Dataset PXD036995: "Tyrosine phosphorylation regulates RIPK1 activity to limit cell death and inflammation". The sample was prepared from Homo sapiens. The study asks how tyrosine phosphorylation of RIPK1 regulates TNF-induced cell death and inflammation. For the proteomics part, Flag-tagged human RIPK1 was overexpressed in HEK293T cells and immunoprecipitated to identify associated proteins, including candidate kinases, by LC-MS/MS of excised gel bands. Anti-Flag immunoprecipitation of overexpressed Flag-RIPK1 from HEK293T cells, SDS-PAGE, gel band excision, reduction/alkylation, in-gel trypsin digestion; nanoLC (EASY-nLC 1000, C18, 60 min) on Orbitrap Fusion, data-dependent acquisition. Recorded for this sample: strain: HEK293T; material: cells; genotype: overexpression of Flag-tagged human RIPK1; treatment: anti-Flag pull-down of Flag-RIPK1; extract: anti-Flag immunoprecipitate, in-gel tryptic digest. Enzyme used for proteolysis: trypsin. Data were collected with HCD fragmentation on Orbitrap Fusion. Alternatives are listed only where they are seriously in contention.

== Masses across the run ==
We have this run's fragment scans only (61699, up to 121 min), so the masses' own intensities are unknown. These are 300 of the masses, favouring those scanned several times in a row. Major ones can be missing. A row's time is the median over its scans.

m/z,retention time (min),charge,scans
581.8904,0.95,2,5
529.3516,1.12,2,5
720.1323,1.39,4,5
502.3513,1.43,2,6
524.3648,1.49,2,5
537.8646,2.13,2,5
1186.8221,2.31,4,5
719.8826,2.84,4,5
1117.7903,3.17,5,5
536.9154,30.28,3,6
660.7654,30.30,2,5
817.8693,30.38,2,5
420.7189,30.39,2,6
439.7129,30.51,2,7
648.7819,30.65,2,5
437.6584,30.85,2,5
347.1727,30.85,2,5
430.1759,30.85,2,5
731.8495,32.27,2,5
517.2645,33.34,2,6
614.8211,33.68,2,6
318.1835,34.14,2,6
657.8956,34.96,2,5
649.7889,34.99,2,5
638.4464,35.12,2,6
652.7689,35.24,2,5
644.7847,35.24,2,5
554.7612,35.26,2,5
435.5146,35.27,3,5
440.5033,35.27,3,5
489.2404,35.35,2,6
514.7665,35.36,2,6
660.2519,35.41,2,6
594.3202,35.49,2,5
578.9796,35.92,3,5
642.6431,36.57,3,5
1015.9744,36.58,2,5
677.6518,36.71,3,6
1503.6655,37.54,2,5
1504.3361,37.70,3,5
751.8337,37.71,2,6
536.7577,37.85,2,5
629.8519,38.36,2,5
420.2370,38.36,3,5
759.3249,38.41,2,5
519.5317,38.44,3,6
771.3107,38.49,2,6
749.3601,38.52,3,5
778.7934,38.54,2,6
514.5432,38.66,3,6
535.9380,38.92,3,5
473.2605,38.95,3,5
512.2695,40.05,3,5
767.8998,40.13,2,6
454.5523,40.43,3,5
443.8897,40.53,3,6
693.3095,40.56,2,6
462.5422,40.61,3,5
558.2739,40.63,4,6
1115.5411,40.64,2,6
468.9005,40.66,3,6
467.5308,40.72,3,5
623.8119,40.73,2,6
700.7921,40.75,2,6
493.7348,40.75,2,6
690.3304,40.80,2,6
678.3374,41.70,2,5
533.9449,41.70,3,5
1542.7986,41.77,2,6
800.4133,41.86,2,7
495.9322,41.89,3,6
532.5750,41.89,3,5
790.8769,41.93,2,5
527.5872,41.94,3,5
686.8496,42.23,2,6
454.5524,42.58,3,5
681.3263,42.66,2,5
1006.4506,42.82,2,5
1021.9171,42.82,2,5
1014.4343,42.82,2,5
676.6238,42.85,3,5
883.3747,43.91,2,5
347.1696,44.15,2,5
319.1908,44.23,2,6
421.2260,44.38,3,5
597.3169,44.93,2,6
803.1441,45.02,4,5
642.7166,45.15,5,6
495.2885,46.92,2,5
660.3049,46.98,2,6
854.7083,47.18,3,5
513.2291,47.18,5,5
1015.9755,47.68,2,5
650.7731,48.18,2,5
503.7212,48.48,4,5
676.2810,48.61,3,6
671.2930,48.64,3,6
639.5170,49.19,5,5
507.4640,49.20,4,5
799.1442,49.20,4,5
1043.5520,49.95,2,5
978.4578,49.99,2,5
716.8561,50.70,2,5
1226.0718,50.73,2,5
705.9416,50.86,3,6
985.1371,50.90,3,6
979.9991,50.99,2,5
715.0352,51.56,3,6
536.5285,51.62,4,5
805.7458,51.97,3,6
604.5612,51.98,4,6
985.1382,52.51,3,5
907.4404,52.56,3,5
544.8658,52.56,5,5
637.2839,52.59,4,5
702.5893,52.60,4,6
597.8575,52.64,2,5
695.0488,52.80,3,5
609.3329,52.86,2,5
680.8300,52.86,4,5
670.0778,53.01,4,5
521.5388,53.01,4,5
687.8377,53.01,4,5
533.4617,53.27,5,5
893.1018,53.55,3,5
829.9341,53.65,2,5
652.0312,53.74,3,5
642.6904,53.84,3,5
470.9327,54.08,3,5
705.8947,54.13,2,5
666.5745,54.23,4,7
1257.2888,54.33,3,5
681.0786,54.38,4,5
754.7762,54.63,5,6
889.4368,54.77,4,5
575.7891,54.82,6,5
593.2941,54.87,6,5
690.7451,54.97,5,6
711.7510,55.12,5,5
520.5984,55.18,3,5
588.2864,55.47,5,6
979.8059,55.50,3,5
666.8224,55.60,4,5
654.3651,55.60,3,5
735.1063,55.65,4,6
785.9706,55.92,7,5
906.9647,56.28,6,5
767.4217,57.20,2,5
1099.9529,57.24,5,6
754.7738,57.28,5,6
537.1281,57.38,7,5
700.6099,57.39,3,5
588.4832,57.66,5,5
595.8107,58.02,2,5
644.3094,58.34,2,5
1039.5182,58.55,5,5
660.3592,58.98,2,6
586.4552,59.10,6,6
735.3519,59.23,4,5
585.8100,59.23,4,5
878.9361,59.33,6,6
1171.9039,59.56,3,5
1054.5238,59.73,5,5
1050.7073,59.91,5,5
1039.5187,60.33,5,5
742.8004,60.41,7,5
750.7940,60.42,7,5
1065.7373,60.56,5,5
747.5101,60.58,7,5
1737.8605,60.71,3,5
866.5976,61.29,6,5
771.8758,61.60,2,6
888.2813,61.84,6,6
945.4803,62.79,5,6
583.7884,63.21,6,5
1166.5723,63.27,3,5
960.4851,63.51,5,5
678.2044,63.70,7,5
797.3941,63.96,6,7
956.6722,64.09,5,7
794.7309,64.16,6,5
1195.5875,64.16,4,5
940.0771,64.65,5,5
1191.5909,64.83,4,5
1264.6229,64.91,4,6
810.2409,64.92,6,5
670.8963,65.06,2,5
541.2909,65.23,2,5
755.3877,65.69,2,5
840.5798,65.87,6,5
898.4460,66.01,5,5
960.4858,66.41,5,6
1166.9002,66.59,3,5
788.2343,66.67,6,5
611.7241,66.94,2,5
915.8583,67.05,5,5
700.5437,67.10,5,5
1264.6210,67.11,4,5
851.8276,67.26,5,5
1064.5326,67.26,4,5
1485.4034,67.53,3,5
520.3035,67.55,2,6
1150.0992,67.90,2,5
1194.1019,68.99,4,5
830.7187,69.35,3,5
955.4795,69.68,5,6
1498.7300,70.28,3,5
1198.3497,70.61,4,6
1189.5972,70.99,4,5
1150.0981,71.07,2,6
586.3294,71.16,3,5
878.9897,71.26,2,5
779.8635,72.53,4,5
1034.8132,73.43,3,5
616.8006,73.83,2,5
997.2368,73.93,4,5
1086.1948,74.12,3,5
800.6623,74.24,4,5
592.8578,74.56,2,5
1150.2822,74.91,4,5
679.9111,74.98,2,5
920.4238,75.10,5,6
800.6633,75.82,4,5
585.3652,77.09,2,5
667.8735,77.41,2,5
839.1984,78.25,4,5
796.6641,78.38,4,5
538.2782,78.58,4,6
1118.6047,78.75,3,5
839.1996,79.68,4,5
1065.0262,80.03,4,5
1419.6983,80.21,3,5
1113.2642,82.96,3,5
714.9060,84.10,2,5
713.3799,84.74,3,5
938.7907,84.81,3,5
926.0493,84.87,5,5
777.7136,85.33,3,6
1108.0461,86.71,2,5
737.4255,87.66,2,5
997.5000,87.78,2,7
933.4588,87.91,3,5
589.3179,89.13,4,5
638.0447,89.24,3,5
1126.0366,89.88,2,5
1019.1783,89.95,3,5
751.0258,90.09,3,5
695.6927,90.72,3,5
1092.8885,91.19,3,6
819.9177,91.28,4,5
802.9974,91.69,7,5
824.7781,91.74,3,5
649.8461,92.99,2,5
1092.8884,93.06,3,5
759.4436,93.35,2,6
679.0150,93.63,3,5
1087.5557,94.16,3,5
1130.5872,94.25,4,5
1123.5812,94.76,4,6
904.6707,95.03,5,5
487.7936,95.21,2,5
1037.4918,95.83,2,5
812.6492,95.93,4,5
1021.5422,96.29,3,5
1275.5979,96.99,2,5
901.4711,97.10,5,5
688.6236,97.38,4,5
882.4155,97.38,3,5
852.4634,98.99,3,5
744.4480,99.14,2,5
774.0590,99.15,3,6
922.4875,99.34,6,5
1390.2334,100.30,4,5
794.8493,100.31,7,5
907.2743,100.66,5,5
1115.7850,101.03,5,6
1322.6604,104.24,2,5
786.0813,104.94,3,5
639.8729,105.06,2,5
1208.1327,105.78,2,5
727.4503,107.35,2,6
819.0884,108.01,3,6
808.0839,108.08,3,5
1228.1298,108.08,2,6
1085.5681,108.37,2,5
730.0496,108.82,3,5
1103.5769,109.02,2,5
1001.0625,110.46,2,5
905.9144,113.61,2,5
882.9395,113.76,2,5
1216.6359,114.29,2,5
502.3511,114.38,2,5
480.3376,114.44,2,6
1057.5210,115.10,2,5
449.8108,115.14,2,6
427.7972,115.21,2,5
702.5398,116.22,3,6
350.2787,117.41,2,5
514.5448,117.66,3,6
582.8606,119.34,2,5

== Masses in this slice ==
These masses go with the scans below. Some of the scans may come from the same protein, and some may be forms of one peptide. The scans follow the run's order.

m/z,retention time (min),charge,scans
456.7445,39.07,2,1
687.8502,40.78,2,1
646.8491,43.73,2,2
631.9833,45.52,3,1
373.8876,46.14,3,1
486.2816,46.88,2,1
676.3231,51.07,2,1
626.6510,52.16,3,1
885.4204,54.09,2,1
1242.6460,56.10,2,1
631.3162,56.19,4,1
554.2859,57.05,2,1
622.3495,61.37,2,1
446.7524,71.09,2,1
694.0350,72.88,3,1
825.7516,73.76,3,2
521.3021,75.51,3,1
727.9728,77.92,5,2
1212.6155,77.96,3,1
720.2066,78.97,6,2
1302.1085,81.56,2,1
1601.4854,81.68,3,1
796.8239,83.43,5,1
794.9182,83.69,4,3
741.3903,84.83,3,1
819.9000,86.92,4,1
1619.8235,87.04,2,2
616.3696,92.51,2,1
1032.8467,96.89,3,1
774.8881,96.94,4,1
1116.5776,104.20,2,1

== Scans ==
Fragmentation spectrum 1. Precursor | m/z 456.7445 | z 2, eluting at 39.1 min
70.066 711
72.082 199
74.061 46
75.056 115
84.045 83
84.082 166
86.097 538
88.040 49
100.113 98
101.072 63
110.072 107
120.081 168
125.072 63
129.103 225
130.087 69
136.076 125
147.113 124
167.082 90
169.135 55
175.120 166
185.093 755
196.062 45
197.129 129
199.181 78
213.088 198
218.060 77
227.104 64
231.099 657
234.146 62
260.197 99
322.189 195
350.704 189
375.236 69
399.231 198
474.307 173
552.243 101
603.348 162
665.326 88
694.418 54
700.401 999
Annotation: 175.120 [y1], 375.236 [y3], 474.307 [y4], 603.348 [y5], 700.401 [y6], 350.704 [y6^2], 399.231 [y7^2], 213.088 [b2], 88.040 [a1], 185.093 [a2], 227.104 [int(PE)], 70.066 [imm. P], 72.082 [imm. V], 84.045 [imm. E-18], 86.097 [imm. L/I]
Ranking:
1. DPPEVSLR	99%
From: Fucose-1-phosphate guanylyltransferase (FPGT, O14772) (or a close relative)

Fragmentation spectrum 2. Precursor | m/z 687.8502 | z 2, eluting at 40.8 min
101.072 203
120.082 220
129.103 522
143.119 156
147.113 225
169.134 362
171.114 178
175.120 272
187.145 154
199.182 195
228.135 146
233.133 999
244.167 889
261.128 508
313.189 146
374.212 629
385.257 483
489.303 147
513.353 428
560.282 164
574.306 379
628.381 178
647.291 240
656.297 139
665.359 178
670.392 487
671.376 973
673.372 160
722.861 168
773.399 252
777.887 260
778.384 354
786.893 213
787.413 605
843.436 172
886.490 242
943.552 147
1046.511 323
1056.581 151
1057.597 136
Annotation: 147.113 [y1], 244.167 [y2], 574.306 [y5], 673.372 [y6], 787.413 [y7], 886.490 [y8], 1046.511 [y9], 171.114 [b2], 228.135 [b3], 129.103 [y1-18], 143.119 [a2], 313.189 [int(VNV)]
Ranking:
1. LGGTC(+57.02)VNVGC(+71.04)VPK	70%
From: Glutathione reductase, mitochondrial (GSR, P00390), if the peptide is right

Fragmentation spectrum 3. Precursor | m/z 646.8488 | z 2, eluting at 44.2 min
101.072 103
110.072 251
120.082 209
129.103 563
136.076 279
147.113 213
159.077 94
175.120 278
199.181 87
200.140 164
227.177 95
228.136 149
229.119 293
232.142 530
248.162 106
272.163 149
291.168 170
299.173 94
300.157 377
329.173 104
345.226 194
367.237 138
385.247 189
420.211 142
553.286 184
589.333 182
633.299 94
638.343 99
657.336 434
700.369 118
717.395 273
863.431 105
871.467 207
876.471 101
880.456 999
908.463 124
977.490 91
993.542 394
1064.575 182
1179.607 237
Annotation: 147.113 [y1], 248.162 [y2], 589.333 [y5], 717.395 [y6], 880.456 [y7], 993.542 [y8], 1064.575 [y9], 1179.607 [y10], 229.119 [b2], 300.157 [b3], 129.103 [y1-18], 700.369 [y6-17], 863.431 [y7-17], 272.163 [a3], 200.140 [int(NL-28)], 228.136 [int(NL)], 101.072 [imm. Q], 136.076 [imm. Y]
Ranking:
1. LN(+0.98)AIYQNNLTK	99%
From: Glutathione reductase, mitochondrial (GSR, P00390)

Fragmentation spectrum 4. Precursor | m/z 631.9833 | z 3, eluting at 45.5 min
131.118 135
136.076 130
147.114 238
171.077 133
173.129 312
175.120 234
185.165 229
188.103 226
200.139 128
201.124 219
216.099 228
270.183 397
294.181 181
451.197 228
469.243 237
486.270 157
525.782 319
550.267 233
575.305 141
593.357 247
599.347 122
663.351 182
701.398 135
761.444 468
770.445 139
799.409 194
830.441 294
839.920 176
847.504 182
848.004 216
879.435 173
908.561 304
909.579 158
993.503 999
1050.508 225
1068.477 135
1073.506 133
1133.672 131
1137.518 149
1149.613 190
Annotation: 175.120 [y1], 451.197 [y3], 550.267 [y4], 663.351 [y5], 879.435 [y7], 1137.518 [y9], 839.920 [y14^2], 216.099 [b2], 486.270 [y4-64], 188.103 [a2]
Ranking:
1. NTSNVIKEESELVEM(+15.99)R	90%
From: Fucose-1-phosphate guanylyltransferase (FPGT, O14772)

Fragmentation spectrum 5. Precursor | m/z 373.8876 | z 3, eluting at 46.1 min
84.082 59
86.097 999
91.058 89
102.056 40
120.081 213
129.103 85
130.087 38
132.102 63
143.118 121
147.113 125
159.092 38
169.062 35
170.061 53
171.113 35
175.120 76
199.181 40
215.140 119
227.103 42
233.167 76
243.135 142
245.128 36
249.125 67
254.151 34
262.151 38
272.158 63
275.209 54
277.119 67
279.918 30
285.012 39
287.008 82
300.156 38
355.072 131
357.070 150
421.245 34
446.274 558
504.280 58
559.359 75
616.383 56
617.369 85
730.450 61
Annotation: 147.113 [y1], 275.209 [y2], 504.280 [y4], 617.369 [y5], 730.450 [y6], 129.103 [y1-18], 130.087 [y1-17], 421.245 [y7-18^2], 233.167 [a2], 215.140 [int(EI-28)], 243.135 [int(EI)], 249.125 [int(FE-28)], 277.119 [int(FE)], 84.082 [imm. K-17], 86.097 [imm. L/I], 102.056 [imm. E], 120.081 [imm. F]
Ranking:
1. LFEILNDKK	98%
From: Probable ATP-dependent RNA helicase DDX59 (DDX59, Q5T1V6)

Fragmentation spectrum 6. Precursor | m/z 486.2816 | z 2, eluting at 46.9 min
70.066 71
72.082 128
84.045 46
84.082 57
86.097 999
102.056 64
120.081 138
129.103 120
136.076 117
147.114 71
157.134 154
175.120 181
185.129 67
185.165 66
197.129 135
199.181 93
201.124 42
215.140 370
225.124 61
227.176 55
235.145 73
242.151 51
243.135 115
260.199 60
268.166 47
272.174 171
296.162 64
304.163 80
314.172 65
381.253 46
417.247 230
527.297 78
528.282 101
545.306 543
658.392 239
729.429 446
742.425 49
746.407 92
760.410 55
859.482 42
Annotation: 175.120 [y1], 304.163 [y2], 417.247 [y3], 545.306 [y4], 658.392 [y5], 729.429 [y6], 243.135 [b2], 314.172 [b3], 527.297 [y4-18], 528.282 [y4-17], 225.124 [b2-18], 296.162 [b3-18], 102.056 [a1], 215.140 [a2], 157.134 [int(LA-28)], 185.129 [int(LA)], 242.151 [int(IQ)], 84.045 [imm. E-18], 86.097 [imm. L/I]
Ranking:
1. ELAIQIER	99%
From: Probable ATP-dependent RNA helicase DDX59 (DDX59, Q5T1V6)

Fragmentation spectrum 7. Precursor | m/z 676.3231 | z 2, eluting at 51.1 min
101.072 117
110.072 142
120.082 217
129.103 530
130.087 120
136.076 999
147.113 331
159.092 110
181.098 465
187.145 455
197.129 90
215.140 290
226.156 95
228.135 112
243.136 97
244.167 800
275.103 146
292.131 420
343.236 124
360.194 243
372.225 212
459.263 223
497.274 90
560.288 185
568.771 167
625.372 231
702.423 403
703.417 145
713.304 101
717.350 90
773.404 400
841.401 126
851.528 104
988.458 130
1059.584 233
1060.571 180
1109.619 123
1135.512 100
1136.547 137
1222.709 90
Annotation: 147.113 [y1], 244.167 [y2], 343.236 [y3], 560.288 [y5], 773.404 [y7], 228.135 [b3], 129.103 [y1-18], 130.087 [y1-17], 226.156 [y2-18]
Ranking:
1. LGGTC(+47.98)VNVGC(+57.02)VPK	85%
From: Glutathione reductase, mitochondrial (GSR, P00390)

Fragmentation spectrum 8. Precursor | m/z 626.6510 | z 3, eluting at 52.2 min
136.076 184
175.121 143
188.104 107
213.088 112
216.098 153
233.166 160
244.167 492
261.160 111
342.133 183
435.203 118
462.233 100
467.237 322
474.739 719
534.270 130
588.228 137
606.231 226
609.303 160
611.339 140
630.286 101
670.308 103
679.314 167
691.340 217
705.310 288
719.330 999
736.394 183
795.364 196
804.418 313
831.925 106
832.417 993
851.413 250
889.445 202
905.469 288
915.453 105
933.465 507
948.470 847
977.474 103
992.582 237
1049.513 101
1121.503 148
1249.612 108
Compared with scan 4, the neutral mass is about 16.00 Da lighter. Recurring here: scan 4's b2 and y1. Shifted by that mass, divided by the ion's charge: scan 4's y3 to 435.203, y4 to 534.270, y14^2 to 831.925.
Annotation: 175.121 [y1], 435.203 [y3], 534.270 [y4], 1249.612 [y10], 831.925 [y14^2], 216.098 [b2], 188.104 [a2]
Ranking:
1. NTSNVIKEESELVEMR	90%
From: Fucose-1-phosphate guanylyltransferase (FPGT, O14772)

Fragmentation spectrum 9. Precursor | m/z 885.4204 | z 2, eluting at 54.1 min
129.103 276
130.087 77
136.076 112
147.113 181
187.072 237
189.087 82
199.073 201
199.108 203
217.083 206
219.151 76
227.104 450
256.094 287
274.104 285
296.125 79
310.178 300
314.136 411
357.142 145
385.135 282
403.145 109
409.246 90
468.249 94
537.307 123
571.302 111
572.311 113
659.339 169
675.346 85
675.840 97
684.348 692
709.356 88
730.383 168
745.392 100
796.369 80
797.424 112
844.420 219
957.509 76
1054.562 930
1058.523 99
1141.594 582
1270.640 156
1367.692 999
Annotation: 147.113 [y1], 310.178 [y2], 409.246 [y3], 572.311 [y4], 659.339 [y5], 730.383 [y6], 844.420 [y7], 957.509 [y8], 1054.562 [y9], 1141.594 [y10], 571.302 [y10^2], 1270.640 [y11], 1367.692 [y12], 684.348 [y12^2], 187.072 [b2], 274.104 [b3], 403.145 [b4], 129.103 [y1-18], 130.087 [y1-17], 675.346 [y12-18^2], 675.840 [y12-17^2], 256.094 [b3-18], 385.135 [b4-18], 189.087 [int(SE-28)], 199.073 [int(SE-18)], 199.108 [int(EP-28)], 217.083 [int(SE)], 227.104 [int(EP)], 296.125 [int(SEP-18)], 314.136 [int(SEP)], 136.076 [imm. Y]
Ranking:
1. ADSEPESPLNASYVYK	99%
From: Probable ATP-dependent RNA helicase DDX59 (DDX59, Q5T1V6)

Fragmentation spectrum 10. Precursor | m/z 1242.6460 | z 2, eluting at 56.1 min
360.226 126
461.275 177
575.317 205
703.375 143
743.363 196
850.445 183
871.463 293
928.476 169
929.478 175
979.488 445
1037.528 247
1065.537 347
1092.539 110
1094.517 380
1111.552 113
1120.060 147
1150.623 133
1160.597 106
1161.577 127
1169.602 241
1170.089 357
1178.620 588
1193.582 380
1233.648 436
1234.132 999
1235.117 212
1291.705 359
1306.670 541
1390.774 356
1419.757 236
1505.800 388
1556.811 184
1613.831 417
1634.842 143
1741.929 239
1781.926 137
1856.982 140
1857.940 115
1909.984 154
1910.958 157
Annotation: 360.226 [y3], 461.275 [y4], 575.317 [y5], 703.375 [y6], 850.445 [y7], 979.488 [y8], 1094.517 [y9], 1193.582 [y10], 1306.670 [y11], 1419.757 [y12], 1556.811 [y13], 1613.831 [y14], 1741.929 [y15], 743.363 [b7], 871.463 [b8], 928.476 [b9], 1065.537 [b10], 1178.620 [b11], 1291.705 [b12], 1390.774 [b13], 1505.800 [b14], 1634.842 [b15], 1781.926 [b16], 1909.984 [b17], 1120.060 [b20^2], 1169.602 [b21^2], 1092.539 [y19-17^2], 1111.552 [b20-17^2], 1150.623 [a11], 1233.648 [precursor-18^2], 1234.132 [precursor-17^2], 929.478 [b9 iso1]
Ranking:
1. LGIQTDDKGHIIVDEFQNTNVK	99%
From: Glutathione reductase, mitochondrial (GSR, P00390)

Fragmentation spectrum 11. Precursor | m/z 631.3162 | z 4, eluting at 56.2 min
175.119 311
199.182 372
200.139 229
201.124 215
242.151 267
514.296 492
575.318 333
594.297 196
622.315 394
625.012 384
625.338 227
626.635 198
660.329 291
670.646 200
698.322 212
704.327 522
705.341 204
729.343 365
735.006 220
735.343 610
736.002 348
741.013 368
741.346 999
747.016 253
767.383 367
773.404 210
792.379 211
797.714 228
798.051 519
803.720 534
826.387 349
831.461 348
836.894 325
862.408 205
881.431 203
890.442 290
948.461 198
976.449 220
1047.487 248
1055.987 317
Annotation: 575.318 [y5], 729.343 [y12^2], 826.387 [y14^2], 890.442 [y15^2], 670.646 [y17^3], 1055.987 [y18^2], 704.327 [y18^3], 747.016 [y19^3], 803.720 [y21^3], 836.894 [b15^2], 881.431 [y15-18^2], 1047.487 [y18-17^2]
Ranking:
1. LGIQTDDKGHIIVDEFQNTNVK with a potassium ion in place of a proton (+37.956 Da); the site is not settled	40%
From: Glutathione reductase, mitochondrial (GSR, P00390), if the peptide is right

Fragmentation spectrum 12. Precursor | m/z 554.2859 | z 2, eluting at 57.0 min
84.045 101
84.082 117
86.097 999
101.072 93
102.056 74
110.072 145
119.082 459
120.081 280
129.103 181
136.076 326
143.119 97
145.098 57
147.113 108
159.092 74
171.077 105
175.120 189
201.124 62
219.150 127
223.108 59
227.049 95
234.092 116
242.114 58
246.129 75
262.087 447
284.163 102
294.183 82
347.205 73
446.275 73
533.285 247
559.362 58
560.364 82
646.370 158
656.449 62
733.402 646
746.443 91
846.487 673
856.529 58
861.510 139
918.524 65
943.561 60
Annotation: 175.120 [y1], 347.205 [y3], 533.285 [y4], 646.370 [y5], 733.402 [y6], 846.487 [y7], 262.087 [b2], 234.092 [a2], 201.124 [int(LS)], 86.097 [imm. L/I], 159.092 [imm. W]
Ranking:
1. TC(+57.02)LSLWTAR	99%
From: Fucose-1-phosphate guanylyltransferase (FPGT, O14772)

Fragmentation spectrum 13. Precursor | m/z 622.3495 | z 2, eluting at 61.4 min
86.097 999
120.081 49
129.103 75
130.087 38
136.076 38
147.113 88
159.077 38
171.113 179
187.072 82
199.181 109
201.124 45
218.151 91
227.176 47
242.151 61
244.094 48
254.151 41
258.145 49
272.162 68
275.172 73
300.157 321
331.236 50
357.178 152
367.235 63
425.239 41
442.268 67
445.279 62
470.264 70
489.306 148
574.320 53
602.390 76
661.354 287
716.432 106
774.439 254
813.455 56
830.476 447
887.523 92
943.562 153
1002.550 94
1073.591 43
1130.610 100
Annotation: 147.113 [y1], 275.172 [y2], 445.279 [y4], 574.320 [y5], 661.354 [y6], 774.439 [y7], 887.523 [y8], 1002.550 [y9], 1073.591 [y10], 1130.610 [y11], 171.113 [b2], 242.151 [b3], 357.178 [b4], 470.264 [b5], 129.103 [y1-18], 130.087 [y1-17], 258.145 [y2-17], 442.268 [a5], 159.077 [int(AD-28)], 187.072 [int(AD)], 199.181 [int(LL-28)], 201.124 [int(LS)], 227.176 [int(LL)], 244.094 [int(GAD)], 300.157 [int(ADL)], 86.097 [imm. L/I]
Ranking:
1. LGADLLSEAVQK	99%
From: Probable ATP-dependent RNA helicase DDX59 (DDX59, Q5T1V6)

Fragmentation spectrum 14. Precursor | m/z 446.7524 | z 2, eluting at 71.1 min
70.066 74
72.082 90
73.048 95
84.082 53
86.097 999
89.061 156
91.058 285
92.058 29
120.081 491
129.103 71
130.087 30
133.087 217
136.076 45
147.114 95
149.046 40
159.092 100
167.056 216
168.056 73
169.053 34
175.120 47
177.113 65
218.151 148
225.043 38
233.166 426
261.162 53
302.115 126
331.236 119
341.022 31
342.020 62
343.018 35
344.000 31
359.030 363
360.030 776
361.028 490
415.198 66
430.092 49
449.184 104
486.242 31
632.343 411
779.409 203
Annotation: 147.114 [y1], 218.151 [y2], 331.236 [y3], 632.343 [y5], 779.409 [y6], 261.162 [b2], 129.103 [y1-18], 130.087 [y1-17], 233.166 [a2], 302.115 [int(WD)], 415.198 [int(WDI)], 449.184 [int(FWD)], 84.082 [imm. K-17], 86.097 [imm. L/I], 120.081 [imm. F], 159.092 [imm. W]
Ranking:
1. LFWDIAK	98%
From: Probable ATP-dependent RNA helicase DDX59 (DDX59, Q5T1V6)

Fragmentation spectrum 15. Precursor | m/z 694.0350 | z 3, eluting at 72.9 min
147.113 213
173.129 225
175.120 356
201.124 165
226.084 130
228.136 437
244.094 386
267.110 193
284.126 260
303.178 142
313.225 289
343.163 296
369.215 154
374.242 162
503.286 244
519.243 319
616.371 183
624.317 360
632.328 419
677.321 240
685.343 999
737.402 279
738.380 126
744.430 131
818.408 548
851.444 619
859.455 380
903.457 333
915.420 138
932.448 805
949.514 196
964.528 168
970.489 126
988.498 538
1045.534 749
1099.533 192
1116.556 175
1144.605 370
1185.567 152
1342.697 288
Annotation: 147.113 [y1], 374.242 [y3], 503.286 [y4], 616.371 [y5], 744.430 [y6], 859.455 [y7], 988.498 [y8], 1116.556 [y9], 267.110 [b2], 624.317 [b5], 737.402 [b6], 851.444 [b7], 964.528 [b8], 970.489 [y8-18], 1099.533 [y9-17]
Ranking:
1. EHPFILNLQEDQIENLK	99%
From: Probable ATP-dependent RNA helicase DDX59 (DDX59, Q5T1V6)

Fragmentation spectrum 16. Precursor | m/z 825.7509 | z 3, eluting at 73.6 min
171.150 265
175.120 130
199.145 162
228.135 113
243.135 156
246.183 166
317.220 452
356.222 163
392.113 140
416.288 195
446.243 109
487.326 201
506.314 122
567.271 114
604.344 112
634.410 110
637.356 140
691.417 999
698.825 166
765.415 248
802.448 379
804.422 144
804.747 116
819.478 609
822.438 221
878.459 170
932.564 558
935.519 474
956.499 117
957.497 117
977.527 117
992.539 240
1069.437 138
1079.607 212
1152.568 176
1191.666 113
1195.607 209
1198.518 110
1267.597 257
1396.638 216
Annotation: 246.183 [y2], 317.220 [y3], 416.288 [y4], 487.326 [y5], 691.417 [y7], 819.478 [y8], 932.564 [y9], 1079.607 [y10], 199.145 [b2], 506.314 [b5], 637.356 [b6], 765.415 [b7], 822.438 [b8], 935.519 [b9], 992.539 [b10], 1152.568 [b11], 1267.597 [b12], 1396.638 [b13], 698.825 [b13^2], 802.448 [y8-17], 804.422 [b8-18], 171.150 [a2], 228.135 [int(GLG)], 392.113 [int(DEM(+15.99))], 446.243 [int(LQGF)]
Ranking:
1. VVGIHMQGLGC(+57.02)DEM(+15.99)LQGFAVAVK	99%
From: Glutathione reductase, mitochondrial (GSR, P00390)

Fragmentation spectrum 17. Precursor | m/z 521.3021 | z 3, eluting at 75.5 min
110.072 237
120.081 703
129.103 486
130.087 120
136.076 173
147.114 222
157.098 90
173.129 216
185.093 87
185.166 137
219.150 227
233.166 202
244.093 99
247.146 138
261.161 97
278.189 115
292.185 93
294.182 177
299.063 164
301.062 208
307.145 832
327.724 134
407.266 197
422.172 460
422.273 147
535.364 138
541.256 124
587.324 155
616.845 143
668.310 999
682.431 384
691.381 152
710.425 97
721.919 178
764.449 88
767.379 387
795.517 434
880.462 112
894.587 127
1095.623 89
Annotation: 147.114 [y1], 307.145 [y2], 422.172 [y3], 668.310 [y5], 767.379 [y6], 880.462 [y7], 587.324 [y10^2], 261.161 [b2], 292.185 [b5^2], 682.431 [b6], 795.517 [b7], 894.587 [b8], 129.103 [y1-18], 130.087 [y1-17], 233.166 [a2], 219.150 [int(VF-28)], 247.146 [int(VF)], 294.182 [int(PPV)], 407.266 [int(PPVL)], 120.081 [imm. F]
Ranking:
1. LFKPPVLVFVDC(+57.02)K	99%
From: Probable ATP-dependent RNA helicase DDX59 (DDX59, Q5T1V6)

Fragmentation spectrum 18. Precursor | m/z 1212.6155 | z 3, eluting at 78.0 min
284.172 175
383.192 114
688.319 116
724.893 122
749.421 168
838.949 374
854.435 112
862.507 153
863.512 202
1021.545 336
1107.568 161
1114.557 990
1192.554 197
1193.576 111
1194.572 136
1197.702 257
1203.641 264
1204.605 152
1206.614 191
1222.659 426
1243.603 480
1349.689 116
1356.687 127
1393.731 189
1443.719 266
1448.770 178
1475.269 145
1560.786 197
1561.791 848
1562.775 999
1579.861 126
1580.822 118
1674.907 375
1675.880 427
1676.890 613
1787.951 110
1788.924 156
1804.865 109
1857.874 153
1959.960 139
Annotation: 284.172 [y2], 1579.861 [y15], 1676.890 [y16], 838.949 [y16^2], 1222.659 [y23^2], 688.319 [b6], 1192.554 [b10], 1959.960 [b17], 1804.865 [b16-18], 1204.605 [b22-17^2], 1206.614 [precursor-18^3]
Ranking:
1. EDSKLDYNNIPTVVFSHPPIGTVGLTEDEAIHK	60%
From: Glutathione reductase, mitochondrial (GSR, P00390), if the peptide is right

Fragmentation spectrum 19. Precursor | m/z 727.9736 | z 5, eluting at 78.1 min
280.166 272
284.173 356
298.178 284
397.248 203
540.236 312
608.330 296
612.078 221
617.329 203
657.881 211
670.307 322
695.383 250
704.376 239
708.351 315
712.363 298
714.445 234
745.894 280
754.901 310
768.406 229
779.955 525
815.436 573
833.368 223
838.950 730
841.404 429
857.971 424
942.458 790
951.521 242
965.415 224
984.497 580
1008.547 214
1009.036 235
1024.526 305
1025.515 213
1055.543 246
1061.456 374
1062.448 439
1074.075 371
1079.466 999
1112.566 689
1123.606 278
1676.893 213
Annotation: 284.173 [y2], 712.363 [y6], 841.404 [y7], 942.458 [y8], 1055.543 [y9], 1112.566 [y10], 1676.893 [y16], 838.950 [y16^2], 1024.526 [y19^2], 1074.075 [y20^2], 1123.606 [y21^2], 815.436 [y23^3], 965.415 [b8], 1079.466 [b9], 540.236 [b9^2], 670.307 [b6-18], 833.368 [b7-18], 1061.456 [b9-18], 1062.448 [b9-17], 280.166 [int(PTV-18)], 298.178 [int(PTV)], 397.248 [int(PTVV)]
Ranking:
1. EDSKLDYNNIPTVVFSHPPIGTVGLTEDEAIHK	90%
From: Glutathione reductase, mitochondrial (GSR, P00390)

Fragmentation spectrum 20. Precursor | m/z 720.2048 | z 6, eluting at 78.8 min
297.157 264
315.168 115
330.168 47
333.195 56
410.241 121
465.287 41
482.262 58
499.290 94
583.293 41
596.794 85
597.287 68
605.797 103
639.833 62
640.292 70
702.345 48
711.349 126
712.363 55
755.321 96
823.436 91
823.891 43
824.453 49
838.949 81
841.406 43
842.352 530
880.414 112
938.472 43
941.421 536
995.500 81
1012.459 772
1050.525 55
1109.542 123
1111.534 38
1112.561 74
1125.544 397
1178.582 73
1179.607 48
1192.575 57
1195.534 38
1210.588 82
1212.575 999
Compared with scan 19, this peptide measures about 680.35 Da heavier. The peaks in common include scan 19's y6, y7, y10 and y16^2. Shifted by that mass, divided by the ion's charge: scan 19's b9^2 to 880.414 (b14^2 here).
Annotation: 712.363 [y6], 841.406 [y7], 1112.561 [y10], 838.949 [y16^2], 1012.459 [b8], 880.414 [b14^2]
Ranking:
1. LFEYKEDSKLDYNNIPTVVFSHPPIGTVGLTEDEAIHK	60%
From: Glutathione reductase, mitochondrial (GSR, P00390), if the peptide is right
Likely co-fragmented peptide: NLSLAVSDC(+57.02)FWK, charge 2, m/z 720.36; its peaks: 315.168 [b3], 333.195 [y2], 499.290 [b5], 640.292 [y4], 755.321 [y5], 842.352 [y6], 941.421 [y7], 1125.544 [y9], 1212.575 [y10]

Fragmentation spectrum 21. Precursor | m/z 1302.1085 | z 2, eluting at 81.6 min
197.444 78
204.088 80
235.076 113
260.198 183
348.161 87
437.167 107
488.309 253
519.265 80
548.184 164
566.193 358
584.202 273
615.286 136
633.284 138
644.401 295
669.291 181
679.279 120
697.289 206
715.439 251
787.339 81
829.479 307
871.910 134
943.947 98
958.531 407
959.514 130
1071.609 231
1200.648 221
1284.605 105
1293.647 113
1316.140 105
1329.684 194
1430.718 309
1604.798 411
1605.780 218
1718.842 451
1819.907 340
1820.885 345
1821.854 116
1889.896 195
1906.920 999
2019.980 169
Annotation: 260.198 [y2], 488.309 [y4], 644.401 [y6], 715.439 [y7], 829.479 [y8], 958.531 [y9], 1071.609 [y10], 1200.648 [y11], 1329.684 [y12], 1430.718 [y13], 1604.798 [y14], 1718.842 [y15], 1819.907 [y16], 1906.920 [y17], 2019.980 [y18], 437.167 [b4], 584.202 [b5], 697.289 [b6], 1889.896 [y17-17], 566.193 [b5-18], 679.279 [b6-18], 669.291 [a6], 235.076 [int(SM(+15.99))], 348.161 [int(SM(+15.99)I)]
Ranking:
1. SFDSM(+15.99)ISTNC(+71.04)TEELENAGVEVLK	85%
From: Glutathione reductase, mitochondrial (GSR, P00390)

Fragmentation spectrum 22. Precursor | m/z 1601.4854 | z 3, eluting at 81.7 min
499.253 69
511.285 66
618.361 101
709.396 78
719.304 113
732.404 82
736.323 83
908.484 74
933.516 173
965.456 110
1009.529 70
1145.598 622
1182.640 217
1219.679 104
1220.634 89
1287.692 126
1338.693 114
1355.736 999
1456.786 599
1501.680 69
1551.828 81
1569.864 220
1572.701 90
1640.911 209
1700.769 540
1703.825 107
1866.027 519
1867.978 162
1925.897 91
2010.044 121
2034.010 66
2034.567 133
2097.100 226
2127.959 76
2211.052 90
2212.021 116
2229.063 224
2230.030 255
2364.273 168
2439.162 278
Annotation: none made
Ranking: no confident match

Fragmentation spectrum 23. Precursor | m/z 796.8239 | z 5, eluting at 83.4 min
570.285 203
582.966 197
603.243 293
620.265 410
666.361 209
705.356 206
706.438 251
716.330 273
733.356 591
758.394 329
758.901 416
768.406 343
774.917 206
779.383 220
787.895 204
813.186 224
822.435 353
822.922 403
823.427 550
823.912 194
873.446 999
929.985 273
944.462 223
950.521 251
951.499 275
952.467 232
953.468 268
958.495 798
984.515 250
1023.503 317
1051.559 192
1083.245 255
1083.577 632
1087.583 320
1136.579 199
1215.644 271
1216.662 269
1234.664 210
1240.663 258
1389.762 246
Annotation: 822.435 [y7], 950.521 [y8], 1087.583 [y9], 758.394 [y13^2], 822.922 [y14^2], 873.446 [y15^2], 929.985 [y16^2], 958.495 [y17^2], 1240.663 [y23^2], 1083.245 [y30^3], 620.265 [b5], 733.356 [b6], 603.243 [b5-17], 716.330 [b6-17], 705.356 [a6], 758.901 [y13^2 iso1], 823.427 [y14^2 iso1], 1083.577 [y30^3 iso1]
Ranking:
1. LDYNNIPTVVFSHPPIGTVGLTEDEAIHKYGIENVK	90%
From: Glutathione reductase, mitochondrial (GSR, P00390)

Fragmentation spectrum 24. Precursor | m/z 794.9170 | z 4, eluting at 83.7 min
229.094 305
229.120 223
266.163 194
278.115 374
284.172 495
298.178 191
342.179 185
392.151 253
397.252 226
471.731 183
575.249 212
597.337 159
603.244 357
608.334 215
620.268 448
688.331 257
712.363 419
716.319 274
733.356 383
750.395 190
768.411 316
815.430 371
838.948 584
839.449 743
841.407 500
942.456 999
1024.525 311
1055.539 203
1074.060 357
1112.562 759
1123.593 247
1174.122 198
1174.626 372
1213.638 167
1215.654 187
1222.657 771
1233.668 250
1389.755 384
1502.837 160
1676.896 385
Relative to scan 19, the neutral mass is about 459.19 Da lighter. Recurring here: scan 19's y9, y10, y16, y16^2, y19^2, y20^2, y21^2 and y23^3. Moved by the same mass: that scan's b9 to 620.268 (b5 here).
Annotation: 284.172 [y2], 397.252 [y3], 597.337 [y5], 712.363 [y6], 841.407 [y7], 942.456 [y8], 471.731 [y8^2], 1055.539 [y9], 1112.562 [y10], 1676.896 [y16], 838.948 [y16^2], 1024.525 [y19^2], 1074.060 [y20^2], 1123.593 [y21^2], 1174.122 [y22^2], 1222.657 [y23^2], 815.430 [y23^3], 229.120 [b2], 620.268 [b5], 733.356 [b6], 266.163 [y2-18], 1213.638 [y23-18^2], 603.244 [b5-17], 716.319 [b6-17], 229.094 [int(NN)], 278.115 [int(YN)], 298.178 [int(PTV)], 342.179 [int(NNI)], 839.449 [y16^2 iso1], 1174.626 [y22^2 iso1]
Ranking:
1. LDYNNIPTVVFSHPPIGTVGLTEDEAIHK	99%
From: Glutathione reductase, mitochondrial (GSR, P00390)

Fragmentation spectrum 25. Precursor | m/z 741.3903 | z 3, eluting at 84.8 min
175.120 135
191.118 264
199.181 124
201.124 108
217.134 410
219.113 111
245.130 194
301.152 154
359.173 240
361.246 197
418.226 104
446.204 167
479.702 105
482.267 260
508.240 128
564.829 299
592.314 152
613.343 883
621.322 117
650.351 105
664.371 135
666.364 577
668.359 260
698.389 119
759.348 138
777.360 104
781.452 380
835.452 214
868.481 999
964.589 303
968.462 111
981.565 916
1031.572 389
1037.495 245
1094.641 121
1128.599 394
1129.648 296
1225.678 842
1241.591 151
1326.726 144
Annotation: 361.246 [y3], 781.452 [y7], 868.481 [y8], 981.565 [y9], 1094.641 [y10], 482.267 [b5], 668.359 [b7], 968.462 [b10], 1241.591 [b12], 650.351 [b7-18]
Ranking:
1. LGPDVSVGENC(+57.02)IISGSYILTK	90%
From: Fucose-1-phosphate guanylyltransferase (FPGT, O14772)

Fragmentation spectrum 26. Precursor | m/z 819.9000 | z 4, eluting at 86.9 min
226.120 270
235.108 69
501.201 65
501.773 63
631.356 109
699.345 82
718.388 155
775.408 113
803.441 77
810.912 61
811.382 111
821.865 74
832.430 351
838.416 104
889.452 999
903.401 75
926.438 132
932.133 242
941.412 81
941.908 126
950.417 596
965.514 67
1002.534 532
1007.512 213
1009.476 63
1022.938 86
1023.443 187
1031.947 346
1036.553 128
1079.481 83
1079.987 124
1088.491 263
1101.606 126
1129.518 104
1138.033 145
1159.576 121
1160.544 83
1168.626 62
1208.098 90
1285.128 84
Annotation: 631.356 [y7], 718.388 [y8], 775.408 [y9], 832.430 [y10], 889.452 [y11], 1002.534 [y12], 501.773 [y12^2], 1101.606 [y13], 926.438 [y19^2], 1208.098 [y26^2], 1285.128 [y28^2], 226.120 [int(PQ)]
Ranking:
1. QEPQPQGPPPAAGAVASYDYLVIGGGSGGLASAR + a calcium ion in place of two protons (+37.947 Da) (site open)	40%
From: Glutathione reductase, mitochondrial (GSR, P00390), if the peptide is right

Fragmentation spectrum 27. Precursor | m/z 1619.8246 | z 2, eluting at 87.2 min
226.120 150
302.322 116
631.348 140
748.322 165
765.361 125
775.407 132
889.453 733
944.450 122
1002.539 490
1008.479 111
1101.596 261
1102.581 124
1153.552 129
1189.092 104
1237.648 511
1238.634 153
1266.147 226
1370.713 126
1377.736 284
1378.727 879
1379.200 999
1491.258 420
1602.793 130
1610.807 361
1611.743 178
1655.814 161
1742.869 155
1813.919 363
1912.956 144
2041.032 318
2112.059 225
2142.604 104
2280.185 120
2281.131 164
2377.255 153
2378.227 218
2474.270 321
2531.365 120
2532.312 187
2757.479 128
Annotation: 631.348 [y7], 775.407 [y9], 889.453 [y11], 1002.539 [y12], 1101.596 [y13], 1377.736 [y15], 1655.814 [y17], 1742.869 [y18], 1813.919 [y19], 1912.956 [y20], 2041.032 [y22], 2112.059 [y23], 2280.185 [y25], 2377.255 [y26], 1189.092 [y26^2], 2474.270 [y27], 1237.648 [y27^2], 1266.147 [y28^2], 1378.727 [y30^2], 1491.258 [y32^2], 765.361 [b7], 748.322 [b7-17], 1610.807 [precursor-18^2], 226.120 [int(PQ)]
Ranking:
1. QEPQPQGPPPAAGAVASYDYLVIGGGSGGLASAR	99%
From: Glutathione reductase, mitochondrial (GSR, P00390)

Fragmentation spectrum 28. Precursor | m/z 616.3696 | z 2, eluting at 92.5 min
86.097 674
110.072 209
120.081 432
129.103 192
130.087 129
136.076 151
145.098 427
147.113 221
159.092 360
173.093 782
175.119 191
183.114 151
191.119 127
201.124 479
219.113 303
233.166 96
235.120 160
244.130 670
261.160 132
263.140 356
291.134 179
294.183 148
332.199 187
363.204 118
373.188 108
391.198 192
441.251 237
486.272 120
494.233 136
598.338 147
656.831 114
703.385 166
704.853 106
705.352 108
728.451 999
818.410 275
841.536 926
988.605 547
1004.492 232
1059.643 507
Annotation: 175.119 [y1], 728.451 [y6], 841.536 [y7], 988.605 [y8], 1059.643 [y9], 173.093 [b2], 244.130 [b3], 391.198 [b4], 598.338 [y5-17], 373.188 [b4-18], 486.272 [b5-18], 145.098 [a2], 363.204 [a4], 191.119 [int(AF-28)], 219.113 [int(AF)], 233.166 [int(FL-28)], 261.160 [int(FL)], 332.199 [int(AFL)], 86.097 [imm. L/I], 120.081 [imm. F]
Ranking:
1. TAAFLLPVIMR	99%
From: Probable ATP-dependent RNA helicase DDX59 (DDX59, Q5T1V6)
Likely co-fragmented peptide: EVWDYVFFK, charge 2, m/z 616.81; its peaks: 147.113 [y1], 294.183 [y2], 441.251 [y3], 703.385 [y5], 818.410 [y6], 1004.492 [y7]

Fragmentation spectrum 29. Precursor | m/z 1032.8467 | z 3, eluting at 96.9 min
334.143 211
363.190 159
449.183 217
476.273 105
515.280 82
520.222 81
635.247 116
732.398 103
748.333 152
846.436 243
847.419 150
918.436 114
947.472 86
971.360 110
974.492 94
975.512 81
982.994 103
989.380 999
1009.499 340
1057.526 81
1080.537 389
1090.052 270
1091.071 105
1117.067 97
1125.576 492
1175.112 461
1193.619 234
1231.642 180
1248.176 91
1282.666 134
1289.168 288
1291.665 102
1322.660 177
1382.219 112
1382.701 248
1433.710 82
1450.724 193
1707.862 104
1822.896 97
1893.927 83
Annotation: 363.190 [y3], 476.273 [y4], 732.398 [y6], 846.436 [y7], 1009.499 [y8], 1080.537 [y9], 1193.619 [y10], 1322.660 [y11], 1450.724 [y12], 1707.862 [y14], 1822.896 [y15], 1893.927 [y16], 947.472 [y16^2], 982.994 [y17^2], 1090.052 [y19^2], 1125.576 [y20^2], 1175.112 [y21^2], 1231.642 [y22^2], 1289.168 [y23^2], 1382.219 [y24^2], 334.143 [b3], 520.222 [b4], 635.247 [b5], 748.333 [b6], 918.436 [b8], 1433.710 [y12-17], 1117.067 [y20-17^2], 449.183 [int(FWD)]
Ranking:
1. GEFWDIVAITAADEKQELAYNQQLSEK	99%
From: Fucose-1-phosphate guanylyltransferase (FPGT, O14772) (or a close relative)

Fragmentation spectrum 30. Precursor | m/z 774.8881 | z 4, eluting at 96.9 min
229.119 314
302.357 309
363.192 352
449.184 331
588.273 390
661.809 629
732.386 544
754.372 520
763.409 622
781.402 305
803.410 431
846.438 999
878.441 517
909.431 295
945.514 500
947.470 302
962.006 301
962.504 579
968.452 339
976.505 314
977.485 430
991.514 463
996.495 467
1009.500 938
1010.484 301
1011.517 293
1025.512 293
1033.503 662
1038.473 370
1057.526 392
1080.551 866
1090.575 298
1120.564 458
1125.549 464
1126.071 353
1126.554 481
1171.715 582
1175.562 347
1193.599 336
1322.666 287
Same neutral mass as scan 29, in a different charge state and at about the same time. The peaks in common include scan 29's y3, y6, y7, y8, y9, y10, y11 and y16^2.
Annotation: 363.192 [y3], 732.386 [y6], 846.438 [y7], 1009.500 [y8], 1080.551 [y9], 1193.599 [y10], 1322.666 [y11], 947.470 [y16^2], 1033.503 [y18^2], 1125.549 [y20^2], 1126.071 [b20^2], 781.402 [y13-17^2], 449.184 [int(FWD)]
Ranking:
1. GEFWDIVAITAADEKQELAYNQQLSEK	90%
From: Fucose-1-phosphate guanylyltransferase (FPGT, O14772) (or a close relative)

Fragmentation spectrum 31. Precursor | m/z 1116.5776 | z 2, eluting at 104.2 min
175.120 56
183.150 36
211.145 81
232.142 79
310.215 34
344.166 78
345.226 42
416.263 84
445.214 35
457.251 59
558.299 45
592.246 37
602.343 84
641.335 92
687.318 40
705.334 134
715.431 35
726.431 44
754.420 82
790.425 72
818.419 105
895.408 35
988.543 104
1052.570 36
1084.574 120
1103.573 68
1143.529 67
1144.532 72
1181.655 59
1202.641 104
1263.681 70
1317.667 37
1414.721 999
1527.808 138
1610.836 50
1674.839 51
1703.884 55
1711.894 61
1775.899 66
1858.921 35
Annotation: 175.120 [y1], 232.142 [y2], 345.226 [y3], 416.263 [y4], 602.343 [y5], 715.431 [y6], 988.543 [y8], 1103.573 [y9], 1202.641 [y10], 1317.667 [y11], 1414.721 [y12], 1527.808 [y13], 1674.839 [y14], 1775.899 [y15], 211.145 [b2], 310.215 [b3], 457.251 [b4], 558.299 [b5], 705.334 [b6], 818.419 [b7], 1610.836 [y14-64], 1711.894 [y15-64], 1858.921 [y16-64], 641.335 [b6-64], 687.318 [b6-18], 754.420 [b7-64], 183.150 [a2], 790.425 [a7], 1084.574 [precursor-64^2], 344.166 [int(PVM(+15.99))], 445.214 [int(PVM(+15.99)T)], 592.246 [int(PVM(+15.99)TM(+15.99))]
Ranking:
1. LPVM(+15.99)TM(+15.99)IPDVDC(+57.02)LLWAIGR	99%
From: Glutathione reductase, mitochondrial (GSR, P00390)

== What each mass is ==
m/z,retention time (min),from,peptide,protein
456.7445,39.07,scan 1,DPPEVSLR,FPGT (or a close relative)
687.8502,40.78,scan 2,LGGTC(+57.02)VNVGC(+71.04)VPK (uncertain),"GSR, if the peptide is right"
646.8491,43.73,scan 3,LN(+0.98)AIYQNNLTK,GSR
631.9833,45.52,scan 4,NTSNVIKEESELVEM(+15.99)R,FPGT
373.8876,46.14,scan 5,LFEILNDKK,DDX59
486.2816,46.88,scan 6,ELAIQIER,DDX59
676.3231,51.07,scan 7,LGGTC(+47.98)VNVGC(+57.02)VPK,GSR
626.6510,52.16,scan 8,NTSNVIKEESELVEMR,FPGT
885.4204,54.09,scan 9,ADSEPESPLNASYVYK,DDX59
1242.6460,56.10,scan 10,LGIQTDDKGHIIVDEFQNTNVK,GSR
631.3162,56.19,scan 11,LGIQTDDKGHIIVDEFQNTNVK with a potassium ion in place of a proton (+37.956 Da) (unlocalised) (only a guess),"GSR, if the peptide is right"
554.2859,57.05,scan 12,TC(+57.02)LSLWTAR,FPGT
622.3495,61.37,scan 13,LGADLLSEAVQK,DDX59
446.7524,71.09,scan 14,LFWDIAK,DDX59
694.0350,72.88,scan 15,EHPFILNLQEDQIENLK,DDX59
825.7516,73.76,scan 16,VVGIHMQGLGC(+57.02)DEM(+15.99)LQGFAVAVK,GSR
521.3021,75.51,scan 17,LFKPPVLVFVDC(+57.02)K,DDX59
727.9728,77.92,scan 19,EDSKLDYNNIPTVVFSHPPIGTVGLTEDEAIHK,GSR
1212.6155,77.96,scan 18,EDSKLDYNNIPTVVFSHPPIGTVGLTEDEAIHK (uncertain),"GSR, if the peptide is right"
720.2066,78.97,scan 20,LFEYKEDSKLDYNNIPTVVFSHPPIGTVGLTEDEAIHK (uncertain),"GSR, if the peptide is right"
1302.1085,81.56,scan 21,SFDSM(+15.99)ISTNC(+71.04)TEELENAGVEVLK,GSR
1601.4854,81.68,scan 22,unlabelled,-
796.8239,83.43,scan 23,LDYNNIPTVVFSHPPIGTVGLTEDEAIHKYGIENVK,GSR
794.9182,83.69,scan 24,LDYNNIPTVVFSHPPIGTVGLTEDEAIHK,GSR
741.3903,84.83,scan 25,LGPDVSVGENC(+57.02)IISGSYILTK,FPGT
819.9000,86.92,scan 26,"QEPQPQGPPPAAGAVASYDYLVIGGGSGGLASAR plus a calcium ion in place of two protons (+37.947 Da), site not determined (only a guess)","GSR, if the peptide is right"
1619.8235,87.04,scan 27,QEPQPQGPPPAAGAVASYDYLVIGGGSGGLASAR,GSR
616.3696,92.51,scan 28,TAAFLLPVIMR,DDX59
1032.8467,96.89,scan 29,GEFWDIVAITAADEKQELAYNQQLSEK,FPGT (or a close relative)
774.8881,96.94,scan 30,GEFWDIVAITAADEKQELAYNQQLSEK,FPGT (or a close relative)
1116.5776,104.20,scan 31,LPVM(+15.99)TM(+15.99)IPDVDC(+57.02)LLWAIGR,GSR

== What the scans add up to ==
- Scans 1, 4, 8, 12, 25, 29 and 30: 5 peptides of Fucose-1-phosphate guanylyltransferase (FPGT, O14772). These scans cover residues 19-26, 47-73, 332-347, 437-457 and 531-539 of its 607 residues. 2 of the peptides could also come from a close relative.
- Scans 3, 7, 10, 16, 19, 21, 23, 24, 27 and 31: 10 peptides of Glutathione reductase, mitochondrial (GSR, P00390). These scans cover residues 48-81, 98-110, 154-164, 269-291, 317-335, 347-368, 402-441 and 474-496 of its 522 residues. Scans 2, 11, 18, 20 and 26 may belong here too.
- Scans 5, 6, 9, 13, 14, 15, 17 and 28: 8 peptides of Probable ATP-dependent RNA helicase DDX59 (DDX59, Q5T1V6). These scans cover residues 154-186, 254-264, 282-289, 433-466 and 556-562 of its 619 residues.